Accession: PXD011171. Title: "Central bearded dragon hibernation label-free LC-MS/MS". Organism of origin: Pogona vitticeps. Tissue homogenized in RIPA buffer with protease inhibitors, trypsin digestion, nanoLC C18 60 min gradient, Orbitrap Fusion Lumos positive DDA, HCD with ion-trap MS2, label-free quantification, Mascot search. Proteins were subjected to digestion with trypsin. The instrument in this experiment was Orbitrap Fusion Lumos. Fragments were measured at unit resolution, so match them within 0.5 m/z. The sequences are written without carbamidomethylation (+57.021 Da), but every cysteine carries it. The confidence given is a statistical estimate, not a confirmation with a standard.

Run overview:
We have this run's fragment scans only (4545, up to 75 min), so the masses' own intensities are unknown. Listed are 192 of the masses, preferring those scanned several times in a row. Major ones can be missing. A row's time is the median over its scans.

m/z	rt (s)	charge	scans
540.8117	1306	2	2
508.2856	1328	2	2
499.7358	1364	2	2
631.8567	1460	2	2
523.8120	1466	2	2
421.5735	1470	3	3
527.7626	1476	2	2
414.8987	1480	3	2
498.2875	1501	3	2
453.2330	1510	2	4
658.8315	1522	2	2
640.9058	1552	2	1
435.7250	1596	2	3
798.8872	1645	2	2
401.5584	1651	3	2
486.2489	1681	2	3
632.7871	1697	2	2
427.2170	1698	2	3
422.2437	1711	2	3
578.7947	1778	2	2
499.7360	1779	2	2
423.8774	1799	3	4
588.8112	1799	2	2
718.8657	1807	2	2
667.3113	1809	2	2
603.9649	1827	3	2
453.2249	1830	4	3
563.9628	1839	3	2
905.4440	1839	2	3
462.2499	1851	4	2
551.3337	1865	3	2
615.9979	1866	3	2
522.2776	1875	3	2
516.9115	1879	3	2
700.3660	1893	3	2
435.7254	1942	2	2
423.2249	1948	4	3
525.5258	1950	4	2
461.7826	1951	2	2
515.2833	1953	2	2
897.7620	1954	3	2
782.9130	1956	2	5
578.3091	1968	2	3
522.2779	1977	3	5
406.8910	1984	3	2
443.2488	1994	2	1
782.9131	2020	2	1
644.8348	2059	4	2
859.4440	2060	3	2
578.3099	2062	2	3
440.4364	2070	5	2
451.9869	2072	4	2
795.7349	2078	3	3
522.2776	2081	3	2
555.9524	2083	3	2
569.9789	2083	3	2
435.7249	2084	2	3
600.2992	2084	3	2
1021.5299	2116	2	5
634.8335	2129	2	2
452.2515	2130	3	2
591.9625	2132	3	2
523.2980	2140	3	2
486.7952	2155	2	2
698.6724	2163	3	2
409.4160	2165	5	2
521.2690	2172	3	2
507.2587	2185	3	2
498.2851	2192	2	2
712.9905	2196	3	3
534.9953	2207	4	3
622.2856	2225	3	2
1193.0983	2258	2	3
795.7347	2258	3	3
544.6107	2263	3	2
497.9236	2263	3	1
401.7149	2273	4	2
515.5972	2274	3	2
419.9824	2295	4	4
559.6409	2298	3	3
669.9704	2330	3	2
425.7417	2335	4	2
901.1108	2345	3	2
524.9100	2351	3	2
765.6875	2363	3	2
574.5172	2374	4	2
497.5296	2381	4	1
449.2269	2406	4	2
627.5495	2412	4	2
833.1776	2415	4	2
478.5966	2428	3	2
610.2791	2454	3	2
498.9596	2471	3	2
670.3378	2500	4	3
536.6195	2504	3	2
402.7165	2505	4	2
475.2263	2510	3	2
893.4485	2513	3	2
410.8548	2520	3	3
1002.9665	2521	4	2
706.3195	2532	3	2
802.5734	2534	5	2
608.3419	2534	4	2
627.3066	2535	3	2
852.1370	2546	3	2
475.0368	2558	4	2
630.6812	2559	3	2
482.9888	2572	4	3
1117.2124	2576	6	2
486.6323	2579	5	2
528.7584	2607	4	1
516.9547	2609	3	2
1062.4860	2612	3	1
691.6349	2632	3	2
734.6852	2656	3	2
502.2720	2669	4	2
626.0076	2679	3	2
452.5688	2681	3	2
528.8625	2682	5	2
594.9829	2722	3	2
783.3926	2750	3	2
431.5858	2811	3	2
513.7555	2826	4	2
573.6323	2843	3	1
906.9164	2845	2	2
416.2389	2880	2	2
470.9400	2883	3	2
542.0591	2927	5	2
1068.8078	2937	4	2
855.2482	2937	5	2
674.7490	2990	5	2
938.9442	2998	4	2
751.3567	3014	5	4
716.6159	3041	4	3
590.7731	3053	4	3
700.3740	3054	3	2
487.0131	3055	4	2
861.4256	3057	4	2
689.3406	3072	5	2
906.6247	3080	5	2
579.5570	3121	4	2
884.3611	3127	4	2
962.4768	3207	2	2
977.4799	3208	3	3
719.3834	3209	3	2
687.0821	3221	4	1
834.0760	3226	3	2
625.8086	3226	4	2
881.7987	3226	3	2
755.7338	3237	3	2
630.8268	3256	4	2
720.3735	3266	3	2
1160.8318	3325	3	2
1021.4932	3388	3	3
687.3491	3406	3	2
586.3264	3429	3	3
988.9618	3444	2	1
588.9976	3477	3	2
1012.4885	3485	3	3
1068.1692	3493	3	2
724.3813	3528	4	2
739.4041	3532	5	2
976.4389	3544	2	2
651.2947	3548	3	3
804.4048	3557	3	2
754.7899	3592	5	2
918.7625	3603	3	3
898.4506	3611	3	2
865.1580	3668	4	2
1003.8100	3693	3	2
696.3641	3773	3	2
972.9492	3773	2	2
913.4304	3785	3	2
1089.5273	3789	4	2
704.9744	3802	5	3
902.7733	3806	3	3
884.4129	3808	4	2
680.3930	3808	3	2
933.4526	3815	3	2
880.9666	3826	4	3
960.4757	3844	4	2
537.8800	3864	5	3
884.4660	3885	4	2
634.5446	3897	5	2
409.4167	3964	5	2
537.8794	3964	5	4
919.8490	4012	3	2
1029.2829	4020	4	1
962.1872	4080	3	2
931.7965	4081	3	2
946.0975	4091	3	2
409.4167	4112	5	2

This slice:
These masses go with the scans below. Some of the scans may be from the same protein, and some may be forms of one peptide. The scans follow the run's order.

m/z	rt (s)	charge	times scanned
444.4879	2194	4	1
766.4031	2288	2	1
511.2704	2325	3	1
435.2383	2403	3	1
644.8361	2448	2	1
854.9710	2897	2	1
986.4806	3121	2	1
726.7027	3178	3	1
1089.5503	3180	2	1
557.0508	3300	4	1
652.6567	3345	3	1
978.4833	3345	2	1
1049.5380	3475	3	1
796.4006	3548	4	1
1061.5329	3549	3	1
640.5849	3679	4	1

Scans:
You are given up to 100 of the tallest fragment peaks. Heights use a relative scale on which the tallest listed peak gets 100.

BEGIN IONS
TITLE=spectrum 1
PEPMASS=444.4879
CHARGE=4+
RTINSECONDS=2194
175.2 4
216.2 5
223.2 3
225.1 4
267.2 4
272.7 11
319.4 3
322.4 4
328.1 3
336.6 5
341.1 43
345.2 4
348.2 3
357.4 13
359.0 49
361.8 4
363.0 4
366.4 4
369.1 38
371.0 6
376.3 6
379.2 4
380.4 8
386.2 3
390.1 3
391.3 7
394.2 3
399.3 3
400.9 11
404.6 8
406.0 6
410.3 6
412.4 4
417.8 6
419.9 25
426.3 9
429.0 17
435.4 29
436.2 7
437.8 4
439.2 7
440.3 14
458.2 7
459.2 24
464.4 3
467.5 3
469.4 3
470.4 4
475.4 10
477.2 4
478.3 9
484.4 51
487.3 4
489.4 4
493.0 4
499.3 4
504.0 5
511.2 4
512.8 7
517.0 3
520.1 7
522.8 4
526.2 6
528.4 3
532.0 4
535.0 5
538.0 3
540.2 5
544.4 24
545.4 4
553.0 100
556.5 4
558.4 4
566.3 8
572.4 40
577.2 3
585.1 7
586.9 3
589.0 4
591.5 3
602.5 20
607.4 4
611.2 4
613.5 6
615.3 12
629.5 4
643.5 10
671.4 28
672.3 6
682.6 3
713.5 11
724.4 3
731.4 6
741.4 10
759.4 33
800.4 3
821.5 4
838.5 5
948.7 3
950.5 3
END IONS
Potential peptides:
1) SRTNIVHESYIGRSR	0.99
Source protein: Myelin-associated glycoprotein isoform X2 (MAG, A0A6J0V3V9)
Fragment assignments:
175.2: y1
345.2: b3
369.1: y9^3
419.9: y7^2
440.3: precursor-H2O^4
459.2: b4
475.4: y4
484.4: y8^2
553.0: y9^2
572.4: b5
602.5: y10^2
643.5: a6
671.4: b6
672.3: b6+i
838.5: y7

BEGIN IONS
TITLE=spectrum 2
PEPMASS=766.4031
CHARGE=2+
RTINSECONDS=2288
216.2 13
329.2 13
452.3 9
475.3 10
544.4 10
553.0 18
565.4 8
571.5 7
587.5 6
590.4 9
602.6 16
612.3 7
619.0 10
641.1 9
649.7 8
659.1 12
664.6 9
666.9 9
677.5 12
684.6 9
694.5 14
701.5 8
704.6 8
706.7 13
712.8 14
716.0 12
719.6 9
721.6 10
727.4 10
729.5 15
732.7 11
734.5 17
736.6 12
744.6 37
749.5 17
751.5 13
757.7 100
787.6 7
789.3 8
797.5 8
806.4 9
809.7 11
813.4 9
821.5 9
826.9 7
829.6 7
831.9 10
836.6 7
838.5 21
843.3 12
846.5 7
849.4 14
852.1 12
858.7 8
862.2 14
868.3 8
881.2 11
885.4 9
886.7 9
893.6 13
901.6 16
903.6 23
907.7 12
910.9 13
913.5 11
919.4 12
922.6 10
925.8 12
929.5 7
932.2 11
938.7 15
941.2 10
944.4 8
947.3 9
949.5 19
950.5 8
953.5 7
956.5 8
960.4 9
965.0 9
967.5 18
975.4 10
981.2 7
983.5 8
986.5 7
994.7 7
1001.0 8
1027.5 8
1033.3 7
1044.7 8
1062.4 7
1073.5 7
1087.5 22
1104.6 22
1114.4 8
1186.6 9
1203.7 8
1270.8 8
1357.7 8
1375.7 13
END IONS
Relative to scan 1, the neutral mass is about 243.13 Da lighter. Shared peaks include scan 1's y4, y7, y9^2 and y10^2. Moved by the same mass: that scan's b4 to 216.2 (b2 here), b5 to 329.2 (b3 here).
Potential peptides:
1) TNIVHESYIGRSR	0.99
Source protein: Myelin-associated glycoprotein isoform X2 (MAG, A0A6J0V3V9)
Fragment assignments:
216.2: b2
329.2: b3
475.3: y4
553.0: y9^2
565.4: b5
602.6: y10^2
659.1: y11^2
694.5: b6
716.0: y12^2
751.5: y6
757.7: precursor-H2O^2
821.5: y7-NH3
838.5: y7
949.5: y8-H2O
967.5: y8
1104.6: y9
1186.6: y10-NH3
1203.7: y10
1270.8: b11
1357.7: b12

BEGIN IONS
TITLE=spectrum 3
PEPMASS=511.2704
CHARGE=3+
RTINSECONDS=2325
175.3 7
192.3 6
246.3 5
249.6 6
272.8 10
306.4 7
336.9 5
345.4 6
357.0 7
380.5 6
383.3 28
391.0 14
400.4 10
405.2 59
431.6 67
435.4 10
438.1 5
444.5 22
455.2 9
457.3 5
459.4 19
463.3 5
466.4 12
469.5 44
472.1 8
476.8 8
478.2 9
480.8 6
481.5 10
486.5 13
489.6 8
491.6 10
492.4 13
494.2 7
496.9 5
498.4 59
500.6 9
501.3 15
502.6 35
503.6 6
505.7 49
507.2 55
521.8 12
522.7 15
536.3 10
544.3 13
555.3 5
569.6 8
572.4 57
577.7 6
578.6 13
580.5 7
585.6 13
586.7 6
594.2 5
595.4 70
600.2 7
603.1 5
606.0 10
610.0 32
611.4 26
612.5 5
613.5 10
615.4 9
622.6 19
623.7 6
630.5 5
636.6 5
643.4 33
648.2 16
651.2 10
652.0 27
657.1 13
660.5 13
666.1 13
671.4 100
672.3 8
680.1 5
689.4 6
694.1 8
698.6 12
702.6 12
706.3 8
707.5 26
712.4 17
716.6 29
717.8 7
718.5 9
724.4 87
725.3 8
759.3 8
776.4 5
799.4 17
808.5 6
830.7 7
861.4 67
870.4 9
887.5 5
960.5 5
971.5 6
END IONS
Against scan 1, the neutral mass is about 243.13 Da lighter. Recurring here: that scan's b4, b5, b6 and y1. Shifted by that mass, divided by the ion's charge: that scan's y7 to 595.4 (y5 here), y9^2 to 431.6 (y7^2 here), y10^2 to 480.8 (y8^2 here).
Potential peptides:
1) SRTNIVHESYIGR	0.99
Source protein: Myelin-associated glycoprotein isoform X2 (MAG, A0A6J0V3V9)
Fragment assignments:
175.3: y1
405.2: b7^2
431.6: y7^2
459.4: b4
469.5: b8^2
480.8: y8^2
572.4: b5
595.4: y5
651.2: b11^2
671.4: b6
672.3: b6+i
724.4: y6
725.3: y6+i
808.5: b7
861.4: y7
960.5: y8

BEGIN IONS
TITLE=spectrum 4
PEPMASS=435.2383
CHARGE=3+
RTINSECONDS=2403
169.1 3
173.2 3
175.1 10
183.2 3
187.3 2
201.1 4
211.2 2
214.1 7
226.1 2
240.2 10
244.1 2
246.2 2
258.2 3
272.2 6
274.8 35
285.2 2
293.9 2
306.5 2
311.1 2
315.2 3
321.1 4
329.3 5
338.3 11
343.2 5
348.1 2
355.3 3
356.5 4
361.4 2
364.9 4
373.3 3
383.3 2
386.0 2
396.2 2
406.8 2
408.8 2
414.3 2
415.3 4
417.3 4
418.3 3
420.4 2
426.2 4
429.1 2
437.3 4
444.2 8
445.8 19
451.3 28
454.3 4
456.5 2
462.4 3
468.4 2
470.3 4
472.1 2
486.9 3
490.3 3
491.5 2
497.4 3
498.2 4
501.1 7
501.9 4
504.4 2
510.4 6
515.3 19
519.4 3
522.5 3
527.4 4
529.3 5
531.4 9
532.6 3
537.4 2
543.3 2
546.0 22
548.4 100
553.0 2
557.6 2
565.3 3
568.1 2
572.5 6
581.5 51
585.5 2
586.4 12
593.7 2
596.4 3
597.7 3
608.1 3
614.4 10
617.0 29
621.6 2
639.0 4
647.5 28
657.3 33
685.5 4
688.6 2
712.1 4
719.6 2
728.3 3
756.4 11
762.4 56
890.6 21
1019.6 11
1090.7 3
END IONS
Potential peptides:
1) AAAAEKDVPLYR	0.99
Source protein: Alpha-enolase (ENO2, A0A6J0UNW7)
Fragment assignments:
175.1: y1
214.1: b3
274.8: y4^2
285.2: b4
329.3: b7^2
338.3: y2
414.3: b5
445.8: y7^2
451.3: y3
510.4: y8^2
531.4: y4-NH3
532.6: y4-NH3+i
546.0: y9^2
548.4: y4
581.5: y10^2
617.0: y11^2
647.5: y5
657.3: b7
756.4: b8
762.4: y6
890.6: y7
1019.6: y8
1090.7: y9

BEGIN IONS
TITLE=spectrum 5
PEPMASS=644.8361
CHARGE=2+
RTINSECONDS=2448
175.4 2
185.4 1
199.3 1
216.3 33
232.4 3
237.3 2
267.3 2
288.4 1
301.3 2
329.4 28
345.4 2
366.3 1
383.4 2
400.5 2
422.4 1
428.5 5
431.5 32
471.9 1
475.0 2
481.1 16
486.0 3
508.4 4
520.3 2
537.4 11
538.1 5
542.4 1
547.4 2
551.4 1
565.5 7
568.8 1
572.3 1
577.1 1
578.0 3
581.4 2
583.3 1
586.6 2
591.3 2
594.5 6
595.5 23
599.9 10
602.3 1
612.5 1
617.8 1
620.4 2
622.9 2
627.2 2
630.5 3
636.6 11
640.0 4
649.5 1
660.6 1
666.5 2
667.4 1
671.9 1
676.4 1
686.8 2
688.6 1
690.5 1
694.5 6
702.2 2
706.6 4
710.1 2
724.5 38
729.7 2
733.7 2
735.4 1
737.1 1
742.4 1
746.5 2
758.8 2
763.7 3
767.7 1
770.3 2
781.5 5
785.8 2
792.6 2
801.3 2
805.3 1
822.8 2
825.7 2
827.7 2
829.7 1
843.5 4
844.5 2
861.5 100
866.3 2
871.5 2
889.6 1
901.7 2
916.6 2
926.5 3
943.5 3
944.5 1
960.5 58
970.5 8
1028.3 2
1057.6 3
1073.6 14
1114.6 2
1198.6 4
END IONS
Against scan 3, the neutral mass is about 243.13 Da lighter. Shared peaks include scan 3's y1, y5, y6, y7, y7^2, y8 and y8^2. Moved by the same mass: that scan's b4 to 216.3 (b2 here), b5 to 329.4 (b3 here), b6 to 428.5 (b4 here), b7 to 565.5 (b5 here).
Potential peptides:
1) TNIVHESYIGR	0.99
Source protein: Myelin-associated glycoprotein isoform X2 (MAG, A0A6J0V3V9)
Fragment assignments:
175.4: y1
216.3: b2
232.4: y2
301.3: a3
329.4: b3
345.4: y3
428.5: b4
431.5: y7^2
481.1: y8^2
508.4: y4
537.4: y9^2 or a5
565.5: b5
594.5: y10^2
595.5: y5
666.5: a6
694.5: b6
706.6: y6-H2O
724.5: y6
781.5: b7
843.5: y7-H2O
844.5: y7-H2O+i
861.5: y7
926.5: b8-H2O
943.5: y8-NH3
960.5: y8
1057.6: b9
1073.6: y9

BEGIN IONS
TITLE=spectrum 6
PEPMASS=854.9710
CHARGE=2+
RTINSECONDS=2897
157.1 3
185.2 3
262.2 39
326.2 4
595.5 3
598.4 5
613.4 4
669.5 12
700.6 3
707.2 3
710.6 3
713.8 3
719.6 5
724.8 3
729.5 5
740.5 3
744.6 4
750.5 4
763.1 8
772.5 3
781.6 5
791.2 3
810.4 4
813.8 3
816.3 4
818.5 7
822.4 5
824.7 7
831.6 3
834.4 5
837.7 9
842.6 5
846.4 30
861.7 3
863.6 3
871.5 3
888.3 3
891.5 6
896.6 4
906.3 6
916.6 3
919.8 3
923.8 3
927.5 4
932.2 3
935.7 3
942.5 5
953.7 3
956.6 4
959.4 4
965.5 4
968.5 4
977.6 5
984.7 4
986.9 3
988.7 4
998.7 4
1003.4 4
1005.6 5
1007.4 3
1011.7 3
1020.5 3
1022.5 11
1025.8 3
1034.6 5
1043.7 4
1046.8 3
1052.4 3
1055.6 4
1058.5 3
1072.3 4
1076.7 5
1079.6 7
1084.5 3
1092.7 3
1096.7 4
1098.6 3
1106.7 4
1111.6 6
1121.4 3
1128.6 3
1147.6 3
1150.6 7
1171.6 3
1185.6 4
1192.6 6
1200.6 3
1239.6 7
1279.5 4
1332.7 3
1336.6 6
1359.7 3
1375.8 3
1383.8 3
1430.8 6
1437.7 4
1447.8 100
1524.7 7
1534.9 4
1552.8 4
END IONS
Potential peptides:
1) [Acetyl]-SIEKIHAREILDSR	0.99
Source protein: Alpha-enolase (ENO2, A0A6J0UNW7)
Fragment assignments:
157.1: y1-H2O
262.2: y2
613.4: b5
669.5: y11^2
750.5: b6
846.4: precursor-H2O^2
871.5: y7-NH3
942.5: y8-NH3
977.6: b8
1079.6: y9-NH3
1096.7: y9
1106.7: b9
1192.6: y10-NH3
1332.7: b11
1430.8: b12-NH3
1447.8: b12
1534.9: b13

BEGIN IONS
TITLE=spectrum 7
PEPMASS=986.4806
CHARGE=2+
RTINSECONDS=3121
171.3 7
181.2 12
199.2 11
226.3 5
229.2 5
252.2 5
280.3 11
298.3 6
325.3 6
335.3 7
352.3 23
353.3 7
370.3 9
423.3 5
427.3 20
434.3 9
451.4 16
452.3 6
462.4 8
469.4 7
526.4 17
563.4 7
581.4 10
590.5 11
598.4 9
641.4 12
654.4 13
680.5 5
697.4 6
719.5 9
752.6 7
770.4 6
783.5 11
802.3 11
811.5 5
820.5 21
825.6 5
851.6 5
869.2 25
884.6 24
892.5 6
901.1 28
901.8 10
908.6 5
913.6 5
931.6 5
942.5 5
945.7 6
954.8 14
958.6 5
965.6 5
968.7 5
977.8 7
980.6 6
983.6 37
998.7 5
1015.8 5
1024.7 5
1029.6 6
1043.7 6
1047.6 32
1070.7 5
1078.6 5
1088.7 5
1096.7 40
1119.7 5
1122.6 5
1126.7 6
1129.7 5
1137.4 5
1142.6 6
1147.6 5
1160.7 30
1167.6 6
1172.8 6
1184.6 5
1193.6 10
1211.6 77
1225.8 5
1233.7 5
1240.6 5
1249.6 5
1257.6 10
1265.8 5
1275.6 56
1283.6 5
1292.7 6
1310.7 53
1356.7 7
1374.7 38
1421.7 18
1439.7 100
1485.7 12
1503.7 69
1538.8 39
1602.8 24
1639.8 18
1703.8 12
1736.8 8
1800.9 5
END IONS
Potential peptides:
1) GNPTVEVDLYTEKGM[Oxidation]FR	0.99
Source protein: Alpha-enolase (ENO2, A0A6J0UNW7)
Fragment assignments:
252.2: b3-NH3
352.3: b4-H2O
370.3: b4
451.4: b5-H2O or y3-H2O
526.4: y4
581.4: b6-NH3
598.4: b6
654.4: y5
680.5: b7-NH3
697.4: b7
783.5: y6
802.3: y13^2
884.6: y7
901.1: y15^2
908.6: b9-NH3
1029.6: y8-H2O
1047.6: y8
1070.7: b10-H2O
1088.7: b10
1142.6: y9-H2O
1160.7: y9
1257.6: y10-H2O
1275.6: y10
1356.7: y11-H2O
1374.7: y11
1485.7: b14-H2O or y12-H2O
1503.7: y12
1602.8: y13
1703.8: y14
1800.9: y15

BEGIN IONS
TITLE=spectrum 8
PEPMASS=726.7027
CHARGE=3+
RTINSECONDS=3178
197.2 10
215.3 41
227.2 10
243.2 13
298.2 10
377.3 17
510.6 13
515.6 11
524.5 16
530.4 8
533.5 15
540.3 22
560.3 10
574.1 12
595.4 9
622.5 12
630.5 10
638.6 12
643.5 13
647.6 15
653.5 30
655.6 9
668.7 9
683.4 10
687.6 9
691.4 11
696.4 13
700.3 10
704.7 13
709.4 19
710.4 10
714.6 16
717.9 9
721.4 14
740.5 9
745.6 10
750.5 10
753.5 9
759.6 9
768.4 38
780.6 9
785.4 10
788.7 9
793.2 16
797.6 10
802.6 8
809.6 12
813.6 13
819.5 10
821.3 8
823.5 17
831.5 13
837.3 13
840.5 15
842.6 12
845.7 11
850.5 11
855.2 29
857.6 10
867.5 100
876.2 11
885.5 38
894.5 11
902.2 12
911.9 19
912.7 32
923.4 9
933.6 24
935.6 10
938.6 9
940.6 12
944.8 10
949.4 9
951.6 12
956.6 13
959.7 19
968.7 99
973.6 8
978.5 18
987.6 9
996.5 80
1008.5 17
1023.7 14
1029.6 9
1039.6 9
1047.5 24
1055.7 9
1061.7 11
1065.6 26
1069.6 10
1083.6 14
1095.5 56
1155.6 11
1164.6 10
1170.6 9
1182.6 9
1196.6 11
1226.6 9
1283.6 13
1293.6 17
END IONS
Potential peptides:
1) EILDSRGNPTVEVDLYTEK	0.99
Source protein: Alpha-enolase (ENO2, A0A6J0UNW7)
Fragment assignments:
215.3: a2
243.2: b2
377.3: y3
540.3: y4
647.6: y11^2 or b12-H2O^2
653.5: y5
696.4: b6-H2O
704.7: y12^2
750.5: y6-H2O
753.5: b7-H2O
768.4: y6
850.5: y7-NH3
867.5: y7
885.5: b8
911.9: y16^2
968.7: y17^2
978.5: y8-H2O
996.5: y8
1065.6: b10-H2O
1083.6: b10
1095.5: y9
1164.6: b11-H2O
1182.6: b11
1196.6: y10
1293.6: y11 or b12-H2O

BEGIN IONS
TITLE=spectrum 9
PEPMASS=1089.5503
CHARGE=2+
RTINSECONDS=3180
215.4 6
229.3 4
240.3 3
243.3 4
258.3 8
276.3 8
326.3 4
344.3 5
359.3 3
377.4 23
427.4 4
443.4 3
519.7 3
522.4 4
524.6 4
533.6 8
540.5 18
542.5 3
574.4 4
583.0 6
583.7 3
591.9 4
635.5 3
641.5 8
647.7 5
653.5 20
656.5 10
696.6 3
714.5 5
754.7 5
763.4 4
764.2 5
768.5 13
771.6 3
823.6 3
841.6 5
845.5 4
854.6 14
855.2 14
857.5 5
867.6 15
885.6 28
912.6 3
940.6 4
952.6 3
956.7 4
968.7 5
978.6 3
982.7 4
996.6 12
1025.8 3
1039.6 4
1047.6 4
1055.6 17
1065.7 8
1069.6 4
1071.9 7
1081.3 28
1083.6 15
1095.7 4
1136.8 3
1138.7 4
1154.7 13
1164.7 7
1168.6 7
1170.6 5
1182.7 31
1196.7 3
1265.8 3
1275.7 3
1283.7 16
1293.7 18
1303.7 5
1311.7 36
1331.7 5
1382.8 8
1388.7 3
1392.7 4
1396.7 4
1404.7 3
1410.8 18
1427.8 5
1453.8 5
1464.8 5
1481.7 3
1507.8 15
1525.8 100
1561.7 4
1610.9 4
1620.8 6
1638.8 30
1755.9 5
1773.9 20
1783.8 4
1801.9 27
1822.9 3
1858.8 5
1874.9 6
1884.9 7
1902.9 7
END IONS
The same neutral mass as scan 8, at another charge and at about the same time. Recurring here: scan 8's y3, y5, y6, y7, y8, y9, y10 and y17^2.
Potential peptides:
1) EILDSRGNPTVEVDLYTEK	0.99
Source protein: Alpha-enolase (ENO2, A0A6J0UNW7)
Fragment assignments:
215.4: a2
243.3: b2
258.3: y2-H2O
276.3: y2
359.3: y3-H2O
377.4: y3
443.4: a4
522.4: y4-H2O
540.5: y4 or b5-H2O
635.5: y5-H2O
653.5: y5
656.5: b12^2
696.6: b6-H2O
714.5: b6
768.5: y6
771.6: b7
854.6: y15^2
857.5: a8
867.6: y7
885.6: b8
968.7: y17^2
978.6: y8-H2O
982.7: b9
996.6: y8
1055.6: a10
1065.7: b10-H2O
1083.6: b10
1095.7: y9
1154.7: a11
1164.7: b11-H2O
1182.7: b11
1196.7: y10
1275.7: y11-H2O
1283.7: a12
1293.7: y11 or b12-H2O
1311.7: b12
1382.8: a13
1392.7: b13-H2O
1410.8: b13
1464.8: y13
1507.8: b14-H2O
1525.8: b14
1638.8: b15
1783.8: b16-H2O
1801.9: b16
1822.9: y16
1884.9: b17-H2O
1902.9: b17

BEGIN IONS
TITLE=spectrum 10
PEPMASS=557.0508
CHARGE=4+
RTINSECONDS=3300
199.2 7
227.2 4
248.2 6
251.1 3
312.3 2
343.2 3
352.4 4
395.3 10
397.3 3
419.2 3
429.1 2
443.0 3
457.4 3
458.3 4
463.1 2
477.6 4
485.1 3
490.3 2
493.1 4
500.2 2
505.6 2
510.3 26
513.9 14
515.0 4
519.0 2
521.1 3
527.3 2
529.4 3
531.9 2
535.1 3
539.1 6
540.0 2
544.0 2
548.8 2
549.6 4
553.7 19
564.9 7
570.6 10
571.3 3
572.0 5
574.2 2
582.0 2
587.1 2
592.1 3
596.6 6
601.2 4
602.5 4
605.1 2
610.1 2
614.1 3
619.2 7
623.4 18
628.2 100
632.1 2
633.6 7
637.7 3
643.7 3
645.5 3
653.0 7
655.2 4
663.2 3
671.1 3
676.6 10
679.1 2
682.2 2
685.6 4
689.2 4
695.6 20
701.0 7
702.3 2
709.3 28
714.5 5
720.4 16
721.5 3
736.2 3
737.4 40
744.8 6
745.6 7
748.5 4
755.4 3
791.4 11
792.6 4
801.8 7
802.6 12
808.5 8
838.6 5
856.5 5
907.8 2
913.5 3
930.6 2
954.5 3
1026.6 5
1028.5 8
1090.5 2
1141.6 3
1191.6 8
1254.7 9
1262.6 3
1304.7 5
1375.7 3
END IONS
Potential peptides:
1) LLTKREDLGIDYANIDFTK	0.99
Source protein: Myelin-associated glycoprotein isoform X2 (MAG, A0A6J0V3V9)
Fragment assignments:
199.2: a2
227.2: b2
248.2: y2
395.3: y3
510.3: y4
513.9: b9^2
570.6: b10^2
623.4: y5
628.2: b11^2
676.6: y12-H2O^2
709.3: b12^2
720.4: y6-NH3
721.5: y6-NH3+i
737.4: y6
791.4: y7-NH3
792.6: y7-NH3+i
808.5: y7
856.5: b7
954.5: y8-NH3
1026.6: b9
1254.7: b11

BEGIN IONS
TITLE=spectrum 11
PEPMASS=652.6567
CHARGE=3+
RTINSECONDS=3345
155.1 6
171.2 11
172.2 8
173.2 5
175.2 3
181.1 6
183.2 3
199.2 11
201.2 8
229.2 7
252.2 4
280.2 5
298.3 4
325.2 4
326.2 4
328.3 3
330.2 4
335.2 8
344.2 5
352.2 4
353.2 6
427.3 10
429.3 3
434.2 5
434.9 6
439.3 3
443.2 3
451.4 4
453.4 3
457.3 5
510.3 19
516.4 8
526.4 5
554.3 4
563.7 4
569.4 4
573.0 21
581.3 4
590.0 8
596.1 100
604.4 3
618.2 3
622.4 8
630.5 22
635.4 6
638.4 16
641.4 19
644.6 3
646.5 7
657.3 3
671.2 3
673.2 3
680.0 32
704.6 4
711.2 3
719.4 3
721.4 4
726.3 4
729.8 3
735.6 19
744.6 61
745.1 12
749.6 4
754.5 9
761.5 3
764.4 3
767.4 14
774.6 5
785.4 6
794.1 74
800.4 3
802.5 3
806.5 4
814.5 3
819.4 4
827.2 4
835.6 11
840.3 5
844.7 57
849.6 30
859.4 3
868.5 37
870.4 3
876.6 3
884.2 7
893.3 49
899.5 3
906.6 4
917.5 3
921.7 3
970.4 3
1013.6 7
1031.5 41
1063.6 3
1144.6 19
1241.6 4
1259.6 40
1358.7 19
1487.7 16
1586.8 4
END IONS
Relative to scan 7, this peptide measures about 16.00 Da lighter. Shifted by that mass: that scan's y4 to 510.3, y5 to 638.4, y6 to 767.4, y7 to 868.5, y8 to 1031.5.
Potential peptides:
1) GNPTVEVDLYTEKGMFR	0.99
Source protein: Alpha-enolase (ENO2, A0A6J0UNW7)
Fragment assignments:
155.1: b2-NH3
175.2: y1
252.2: b3-NH3
352.2: b4-H2O
353.2: b4-NH3
453.4: y3
510.3: y4
516.4: y8^2
573.0: y9^2
581.3: b6-NH3
590.0: y15-H2O^3 or y15-NH3^3
630.5: y10^2
638.4: y5
680.0: y11^2
735.6: y12-H2O^2
744.6: y12^2
767.4: y6
794.1: y13^2
835.6: y14-H2O^2
844.7: y14^2
868.5: y7
893.3: y15^2
1031.5: y8
1144.6: y9
1241.6: y10-H2O
1259.6: y10
1358.7: y11
1487.7: y12
1586.8: y13

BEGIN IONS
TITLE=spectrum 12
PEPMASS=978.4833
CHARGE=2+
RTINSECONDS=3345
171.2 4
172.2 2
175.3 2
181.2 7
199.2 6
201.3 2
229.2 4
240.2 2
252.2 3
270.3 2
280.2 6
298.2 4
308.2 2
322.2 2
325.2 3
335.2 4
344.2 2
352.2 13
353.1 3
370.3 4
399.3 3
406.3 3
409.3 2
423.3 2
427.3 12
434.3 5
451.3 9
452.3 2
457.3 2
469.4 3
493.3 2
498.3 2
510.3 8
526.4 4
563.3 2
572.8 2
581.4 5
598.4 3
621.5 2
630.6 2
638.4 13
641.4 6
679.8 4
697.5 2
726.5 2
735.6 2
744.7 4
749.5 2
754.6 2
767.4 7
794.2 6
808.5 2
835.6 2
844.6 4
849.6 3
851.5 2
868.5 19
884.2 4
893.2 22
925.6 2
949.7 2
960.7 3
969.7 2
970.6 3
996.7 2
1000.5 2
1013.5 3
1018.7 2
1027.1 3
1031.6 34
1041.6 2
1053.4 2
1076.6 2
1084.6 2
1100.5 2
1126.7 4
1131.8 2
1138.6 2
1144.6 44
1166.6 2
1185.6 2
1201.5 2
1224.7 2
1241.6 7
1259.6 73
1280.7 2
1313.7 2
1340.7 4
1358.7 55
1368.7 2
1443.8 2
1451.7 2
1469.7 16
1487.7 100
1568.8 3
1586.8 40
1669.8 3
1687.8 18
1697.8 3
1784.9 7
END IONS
Same neutral mass as scan 11, in a different charge state and at about the same time. Recurring here: scan 11's y9, y9^2, y10, y11, y12, y13, y14^2 and y15^2.
Potential peptides:
1) GNPTVEVDLYTEKGMFR	0.99
Source protein: Alpha-enolase (ENO2, A0A6J0UNW7)
Fragment assignments:
175.3: y1
252.2: b3-NH3
322.2: y2
352.2: b4-H2O
370.3: b4
451.3: b5-H2O
469.4: b5
510.3: y4
572.8: y9^2
581.4: b6-NH3
598.4: b6
638.4: y5
697.5: b7
767.4: y6
844.6: y14^2
851.5: y7-NH3
868.5: y7
893.2: y15^2
1013.5: y8-H2O
1031.6: y8
1126.7: y9-H2O
1144.6: y9
1241.6: y10-H2O
1259.6: y10
1340.7: y11-H2O
1358.7: y11
1469.7: y12-H2O
1487.7: y12
1568.8: y13-H2O
1586.8: y13
1669.8: y14-H2O
1687.8: y14
1784.9: y15

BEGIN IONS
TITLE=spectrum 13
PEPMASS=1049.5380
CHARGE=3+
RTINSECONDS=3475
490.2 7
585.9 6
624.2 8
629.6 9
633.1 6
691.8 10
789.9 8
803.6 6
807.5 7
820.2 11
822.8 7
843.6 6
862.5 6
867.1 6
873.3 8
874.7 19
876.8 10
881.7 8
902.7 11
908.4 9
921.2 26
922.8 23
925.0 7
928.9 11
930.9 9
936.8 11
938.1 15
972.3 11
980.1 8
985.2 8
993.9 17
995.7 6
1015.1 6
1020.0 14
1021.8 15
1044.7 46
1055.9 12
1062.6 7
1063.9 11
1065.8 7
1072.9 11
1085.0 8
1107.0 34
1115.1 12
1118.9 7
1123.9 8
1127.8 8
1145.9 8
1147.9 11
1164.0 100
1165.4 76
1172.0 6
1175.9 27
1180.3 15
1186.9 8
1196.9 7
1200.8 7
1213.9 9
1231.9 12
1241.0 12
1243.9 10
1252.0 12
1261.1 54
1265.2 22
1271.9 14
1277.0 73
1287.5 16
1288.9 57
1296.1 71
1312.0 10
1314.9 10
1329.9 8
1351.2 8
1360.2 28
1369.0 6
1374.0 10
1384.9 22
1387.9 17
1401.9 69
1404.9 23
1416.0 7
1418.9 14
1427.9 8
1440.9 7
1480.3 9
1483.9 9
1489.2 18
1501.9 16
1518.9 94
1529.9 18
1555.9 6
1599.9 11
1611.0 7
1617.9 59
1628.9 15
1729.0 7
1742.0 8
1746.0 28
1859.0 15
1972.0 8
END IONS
Potential peptides:
1) AVEEKACNCLLLKVNQIGSVTEAIQACK	0.99
Source protein: Alpha-enolase (ENO2, A0A6J0UNW7)
Fragment assignments:
820.2: b22^3
874.7: a8
902.7: b8 or y8-H2O
1020.0: y9
1044.7: b9-H2O
1055.9: b19-H2O^2
1062.6: b9
1107.0: y10
1145.9: y11-H2O
1164.0: y11
1175.9: b10
1180.3: y21^2
1277.0: y12
1288.9: b11
1296.1: y23^2
1351.2: y24-H2O^2
1360.2: y24^2
1374.0: a12
1384.9: b12-NH3
1387.9: y13-NH3
1401.9: b12
1404.9: y13
1489.2: y26^2
1518.9: y14
1529.9: b13
1611.0: b14-H2O
1617.9: y15
1628.9: b14
1746.0: y16

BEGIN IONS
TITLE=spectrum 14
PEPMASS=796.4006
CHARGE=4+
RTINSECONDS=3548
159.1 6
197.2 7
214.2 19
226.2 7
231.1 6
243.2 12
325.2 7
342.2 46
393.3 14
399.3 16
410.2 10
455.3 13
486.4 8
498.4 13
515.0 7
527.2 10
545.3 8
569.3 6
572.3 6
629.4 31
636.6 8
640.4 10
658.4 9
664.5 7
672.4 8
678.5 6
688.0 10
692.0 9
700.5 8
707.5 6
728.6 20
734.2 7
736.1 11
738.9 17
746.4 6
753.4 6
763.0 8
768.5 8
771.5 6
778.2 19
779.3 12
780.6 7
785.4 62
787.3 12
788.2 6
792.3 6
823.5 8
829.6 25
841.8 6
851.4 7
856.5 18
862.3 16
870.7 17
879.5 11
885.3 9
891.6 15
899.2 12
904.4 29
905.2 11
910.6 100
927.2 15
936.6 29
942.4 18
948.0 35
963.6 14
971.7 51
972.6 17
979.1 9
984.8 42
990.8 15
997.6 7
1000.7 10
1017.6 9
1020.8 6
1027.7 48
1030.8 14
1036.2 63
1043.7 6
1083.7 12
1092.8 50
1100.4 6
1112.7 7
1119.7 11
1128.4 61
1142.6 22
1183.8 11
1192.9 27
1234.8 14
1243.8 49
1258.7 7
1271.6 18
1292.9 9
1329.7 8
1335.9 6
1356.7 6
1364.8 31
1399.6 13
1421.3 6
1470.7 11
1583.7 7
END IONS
Potential peptides:
1) VNQIGSVTEAIQACKLAQENGWGVMVSHR	0.99
Source protein: Alpha-enolase (ENO2, A0A6J0UNW7)
Fragment assignments:
159.1: imm(W)
197.2: b2-NH3
214.2: b2
325.2: b3-NH3
342.2: b3
393.3: y7^2
399.3: y3
455.3: b4
486.4: y8^2
498.4: y4
515.0: y9^2
629.4: y5
636.6: y11^2
700.5: y12^2
728.6: y6
736.1: y13^2
768.5: y7-NH3
771.5: a8
785.4: y7
856.5: y15^2
862.3: y23^3
936.6: y16^2
948.0: y26^3 or b18-H2O^2
971.7: y8
972.6: y8+i
990.8: y27^3
1036.2: y18^2
1083.7: y19-H2O^2
1092.8: y19^2
1112.7: b11
1128.4: y20^2
1142.6: y10
1183.8: y21-H2O^2
1192.9: y21^2
1271.6: y11
1292.9: y23^2
1364.8: y25^2
1399.6: y12
1421.3: y26^2
1470.7: y13
1583.7: y14

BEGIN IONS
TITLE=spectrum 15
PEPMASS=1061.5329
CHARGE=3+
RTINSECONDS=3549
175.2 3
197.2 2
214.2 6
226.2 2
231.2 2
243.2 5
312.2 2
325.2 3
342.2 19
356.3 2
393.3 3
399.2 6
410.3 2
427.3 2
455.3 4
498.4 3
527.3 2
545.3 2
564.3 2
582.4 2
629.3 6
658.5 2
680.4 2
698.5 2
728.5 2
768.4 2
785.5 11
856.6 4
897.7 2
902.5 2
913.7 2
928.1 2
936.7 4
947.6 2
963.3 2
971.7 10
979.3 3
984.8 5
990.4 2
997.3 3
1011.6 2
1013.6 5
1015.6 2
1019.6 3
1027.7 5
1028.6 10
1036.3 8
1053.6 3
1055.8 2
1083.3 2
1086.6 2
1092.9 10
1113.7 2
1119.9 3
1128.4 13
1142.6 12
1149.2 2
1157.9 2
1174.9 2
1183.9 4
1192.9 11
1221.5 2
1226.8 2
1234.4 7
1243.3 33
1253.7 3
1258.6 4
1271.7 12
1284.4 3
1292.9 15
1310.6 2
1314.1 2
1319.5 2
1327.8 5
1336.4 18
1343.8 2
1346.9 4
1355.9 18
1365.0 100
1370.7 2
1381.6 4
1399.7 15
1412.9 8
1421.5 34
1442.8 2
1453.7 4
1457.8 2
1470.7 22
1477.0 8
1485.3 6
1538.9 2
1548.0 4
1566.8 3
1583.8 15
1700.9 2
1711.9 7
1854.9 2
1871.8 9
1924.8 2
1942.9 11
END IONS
The same neutral mass as scan 14, in a different charge state and at about the same time. The peaks in common include scan 14's y16^2, y18^2, y19^2, y20^2, y21^2, y23^2, y25^2 and y26^2.
Potential peptides:
1) VNQIGSVTEAIQACKLAQENGWGVMVSHR	0.99
Source protein: Alpha-enolase (ENO2, A0A6J0UNW7)
Fragment assignments:
175.2: y1
197.2: b2-NH3
214.2: b2
312.2: y2
325.2: b3-NH3
342.2: b3
393.3: y7^2
399.2: y3
455.3: b4
498.4: y4
629.3: y5
680.4: b7-H2O
728.5: y6
785.5: y7
856.6: y15^2
936.7: y16^2
1011.6: y9-NH3
1028.6: y9
1036.3: y18^2
1092.9: y19^2
1128.4: y20^2
1142.6: y10
1192.9: y21^2
1243.3: y22^2
1253.7: y11-H2O
1271.7: y11
1292.9: y23^2
1336.4: y24^2
1355.9: y25-H2O^2
1365.0: y25^2
1381.6: y12-H2O
1399.7: y12
1421.5: y26^2
1470.7: y13
1485.3: y27^2
1566.8: y14-NH3
1583.8: y14
1711.9: y15
1854.9: y16-NH3
1871.8: y16
1942.9: y17

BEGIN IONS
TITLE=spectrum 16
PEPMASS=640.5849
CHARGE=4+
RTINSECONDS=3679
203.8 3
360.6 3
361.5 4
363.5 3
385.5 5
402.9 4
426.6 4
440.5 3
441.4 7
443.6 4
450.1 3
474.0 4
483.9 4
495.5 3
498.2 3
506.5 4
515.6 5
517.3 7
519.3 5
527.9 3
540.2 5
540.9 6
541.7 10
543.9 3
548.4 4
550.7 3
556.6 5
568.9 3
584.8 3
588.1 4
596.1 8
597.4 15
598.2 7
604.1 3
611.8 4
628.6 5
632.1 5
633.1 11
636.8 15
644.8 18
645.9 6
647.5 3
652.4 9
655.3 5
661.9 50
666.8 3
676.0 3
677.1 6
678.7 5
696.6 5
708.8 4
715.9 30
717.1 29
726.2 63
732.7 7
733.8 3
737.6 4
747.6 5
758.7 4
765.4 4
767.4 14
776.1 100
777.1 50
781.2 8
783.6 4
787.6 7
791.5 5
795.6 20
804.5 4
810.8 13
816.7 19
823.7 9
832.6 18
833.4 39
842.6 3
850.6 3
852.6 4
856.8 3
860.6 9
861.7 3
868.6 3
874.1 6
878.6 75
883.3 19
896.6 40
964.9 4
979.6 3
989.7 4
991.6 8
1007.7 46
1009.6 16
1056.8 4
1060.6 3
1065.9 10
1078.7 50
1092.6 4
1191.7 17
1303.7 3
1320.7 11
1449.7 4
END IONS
Potential peptides:
1) LSTKDSYTLTEELAEYAEIRVK	0.99
Source protein: Myelin-associated glycoprotein isoform X2 (MAG, A0A6J0V3V9)
Fragment assignments:
515.6: y4
644.8: y5
645.9: y5+i
715.9: y6
776.1: y13^2
795.6: b7
823.7: y14-H2O^2
832.6: y14^2 or b15-H2O^2
860.6: y7-H2O
878.6: y7
883.3: y15^2
896.6: b8
964.9: y16^2
989.7: y8-H2O
991.6: b9-H2O
1007.7: y8
1009.6: b9
1065.9: y18^2
1078.7: y9
1191.7: y10
1320.7: y11

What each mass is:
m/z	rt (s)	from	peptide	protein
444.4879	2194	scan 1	SRTNIVHESYIGRSR	MAG
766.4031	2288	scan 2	TNIVHESYIGRSR	MAG
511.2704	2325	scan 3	SRTNIVHESYIGR	MAG
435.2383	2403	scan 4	AAAAEKDVPLYR	ENO2
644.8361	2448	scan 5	TNIVHESYIGR	MAG
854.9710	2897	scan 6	[Acetyl]-SIEKIHAREILDSR	ENO2
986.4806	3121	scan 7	GNPTVEVDLYTEKGM[Oxidation]FR	ENO2
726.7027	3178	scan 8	EILDSRGNPTVEVDLYTEK	ENO2
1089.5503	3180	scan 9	EILDSRGNPTVEVDLYTEK	ENO2
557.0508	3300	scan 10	LLTKREDLGIDYANIDFTK	MAG
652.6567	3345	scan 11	GNPTVEVDLYTEKGMFR	ENO2
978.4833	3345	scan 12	GNPTVEVDLYTEKGMFR	ENO2
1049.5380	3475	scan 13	AVEEKACNCLLLKVNQIGSVTEAIQACK	ENO2
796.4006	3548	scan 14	VNQIGSVTEAIQACKLAQENGWGVMVSHR	ENO2
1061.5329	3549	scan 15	VNQIGSVTEAIQACKLAQENGWGVMVSHR	ENO2
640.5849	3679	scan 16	LSTKDSYTLTEELAEYAEIRVK	MAG

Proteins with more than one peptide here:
- Scans 1, 2, 3, 5, 10 and 16: 6 peptides of Myelin-associated glycoprotein isoform X2 (MAG, A0A6J0V3V9). These scans cover residues 77-91 and 581-621 of its 621 residues.
- Scans 4, 6, 7, 8, 9, 11, 12, 13, 14 and 15: 6 peptides of Alpha-enolase (ENO2, A0A6J0UNW7). These scans cover residues 2-32, 121-132 and 331-372 of its 434 residues.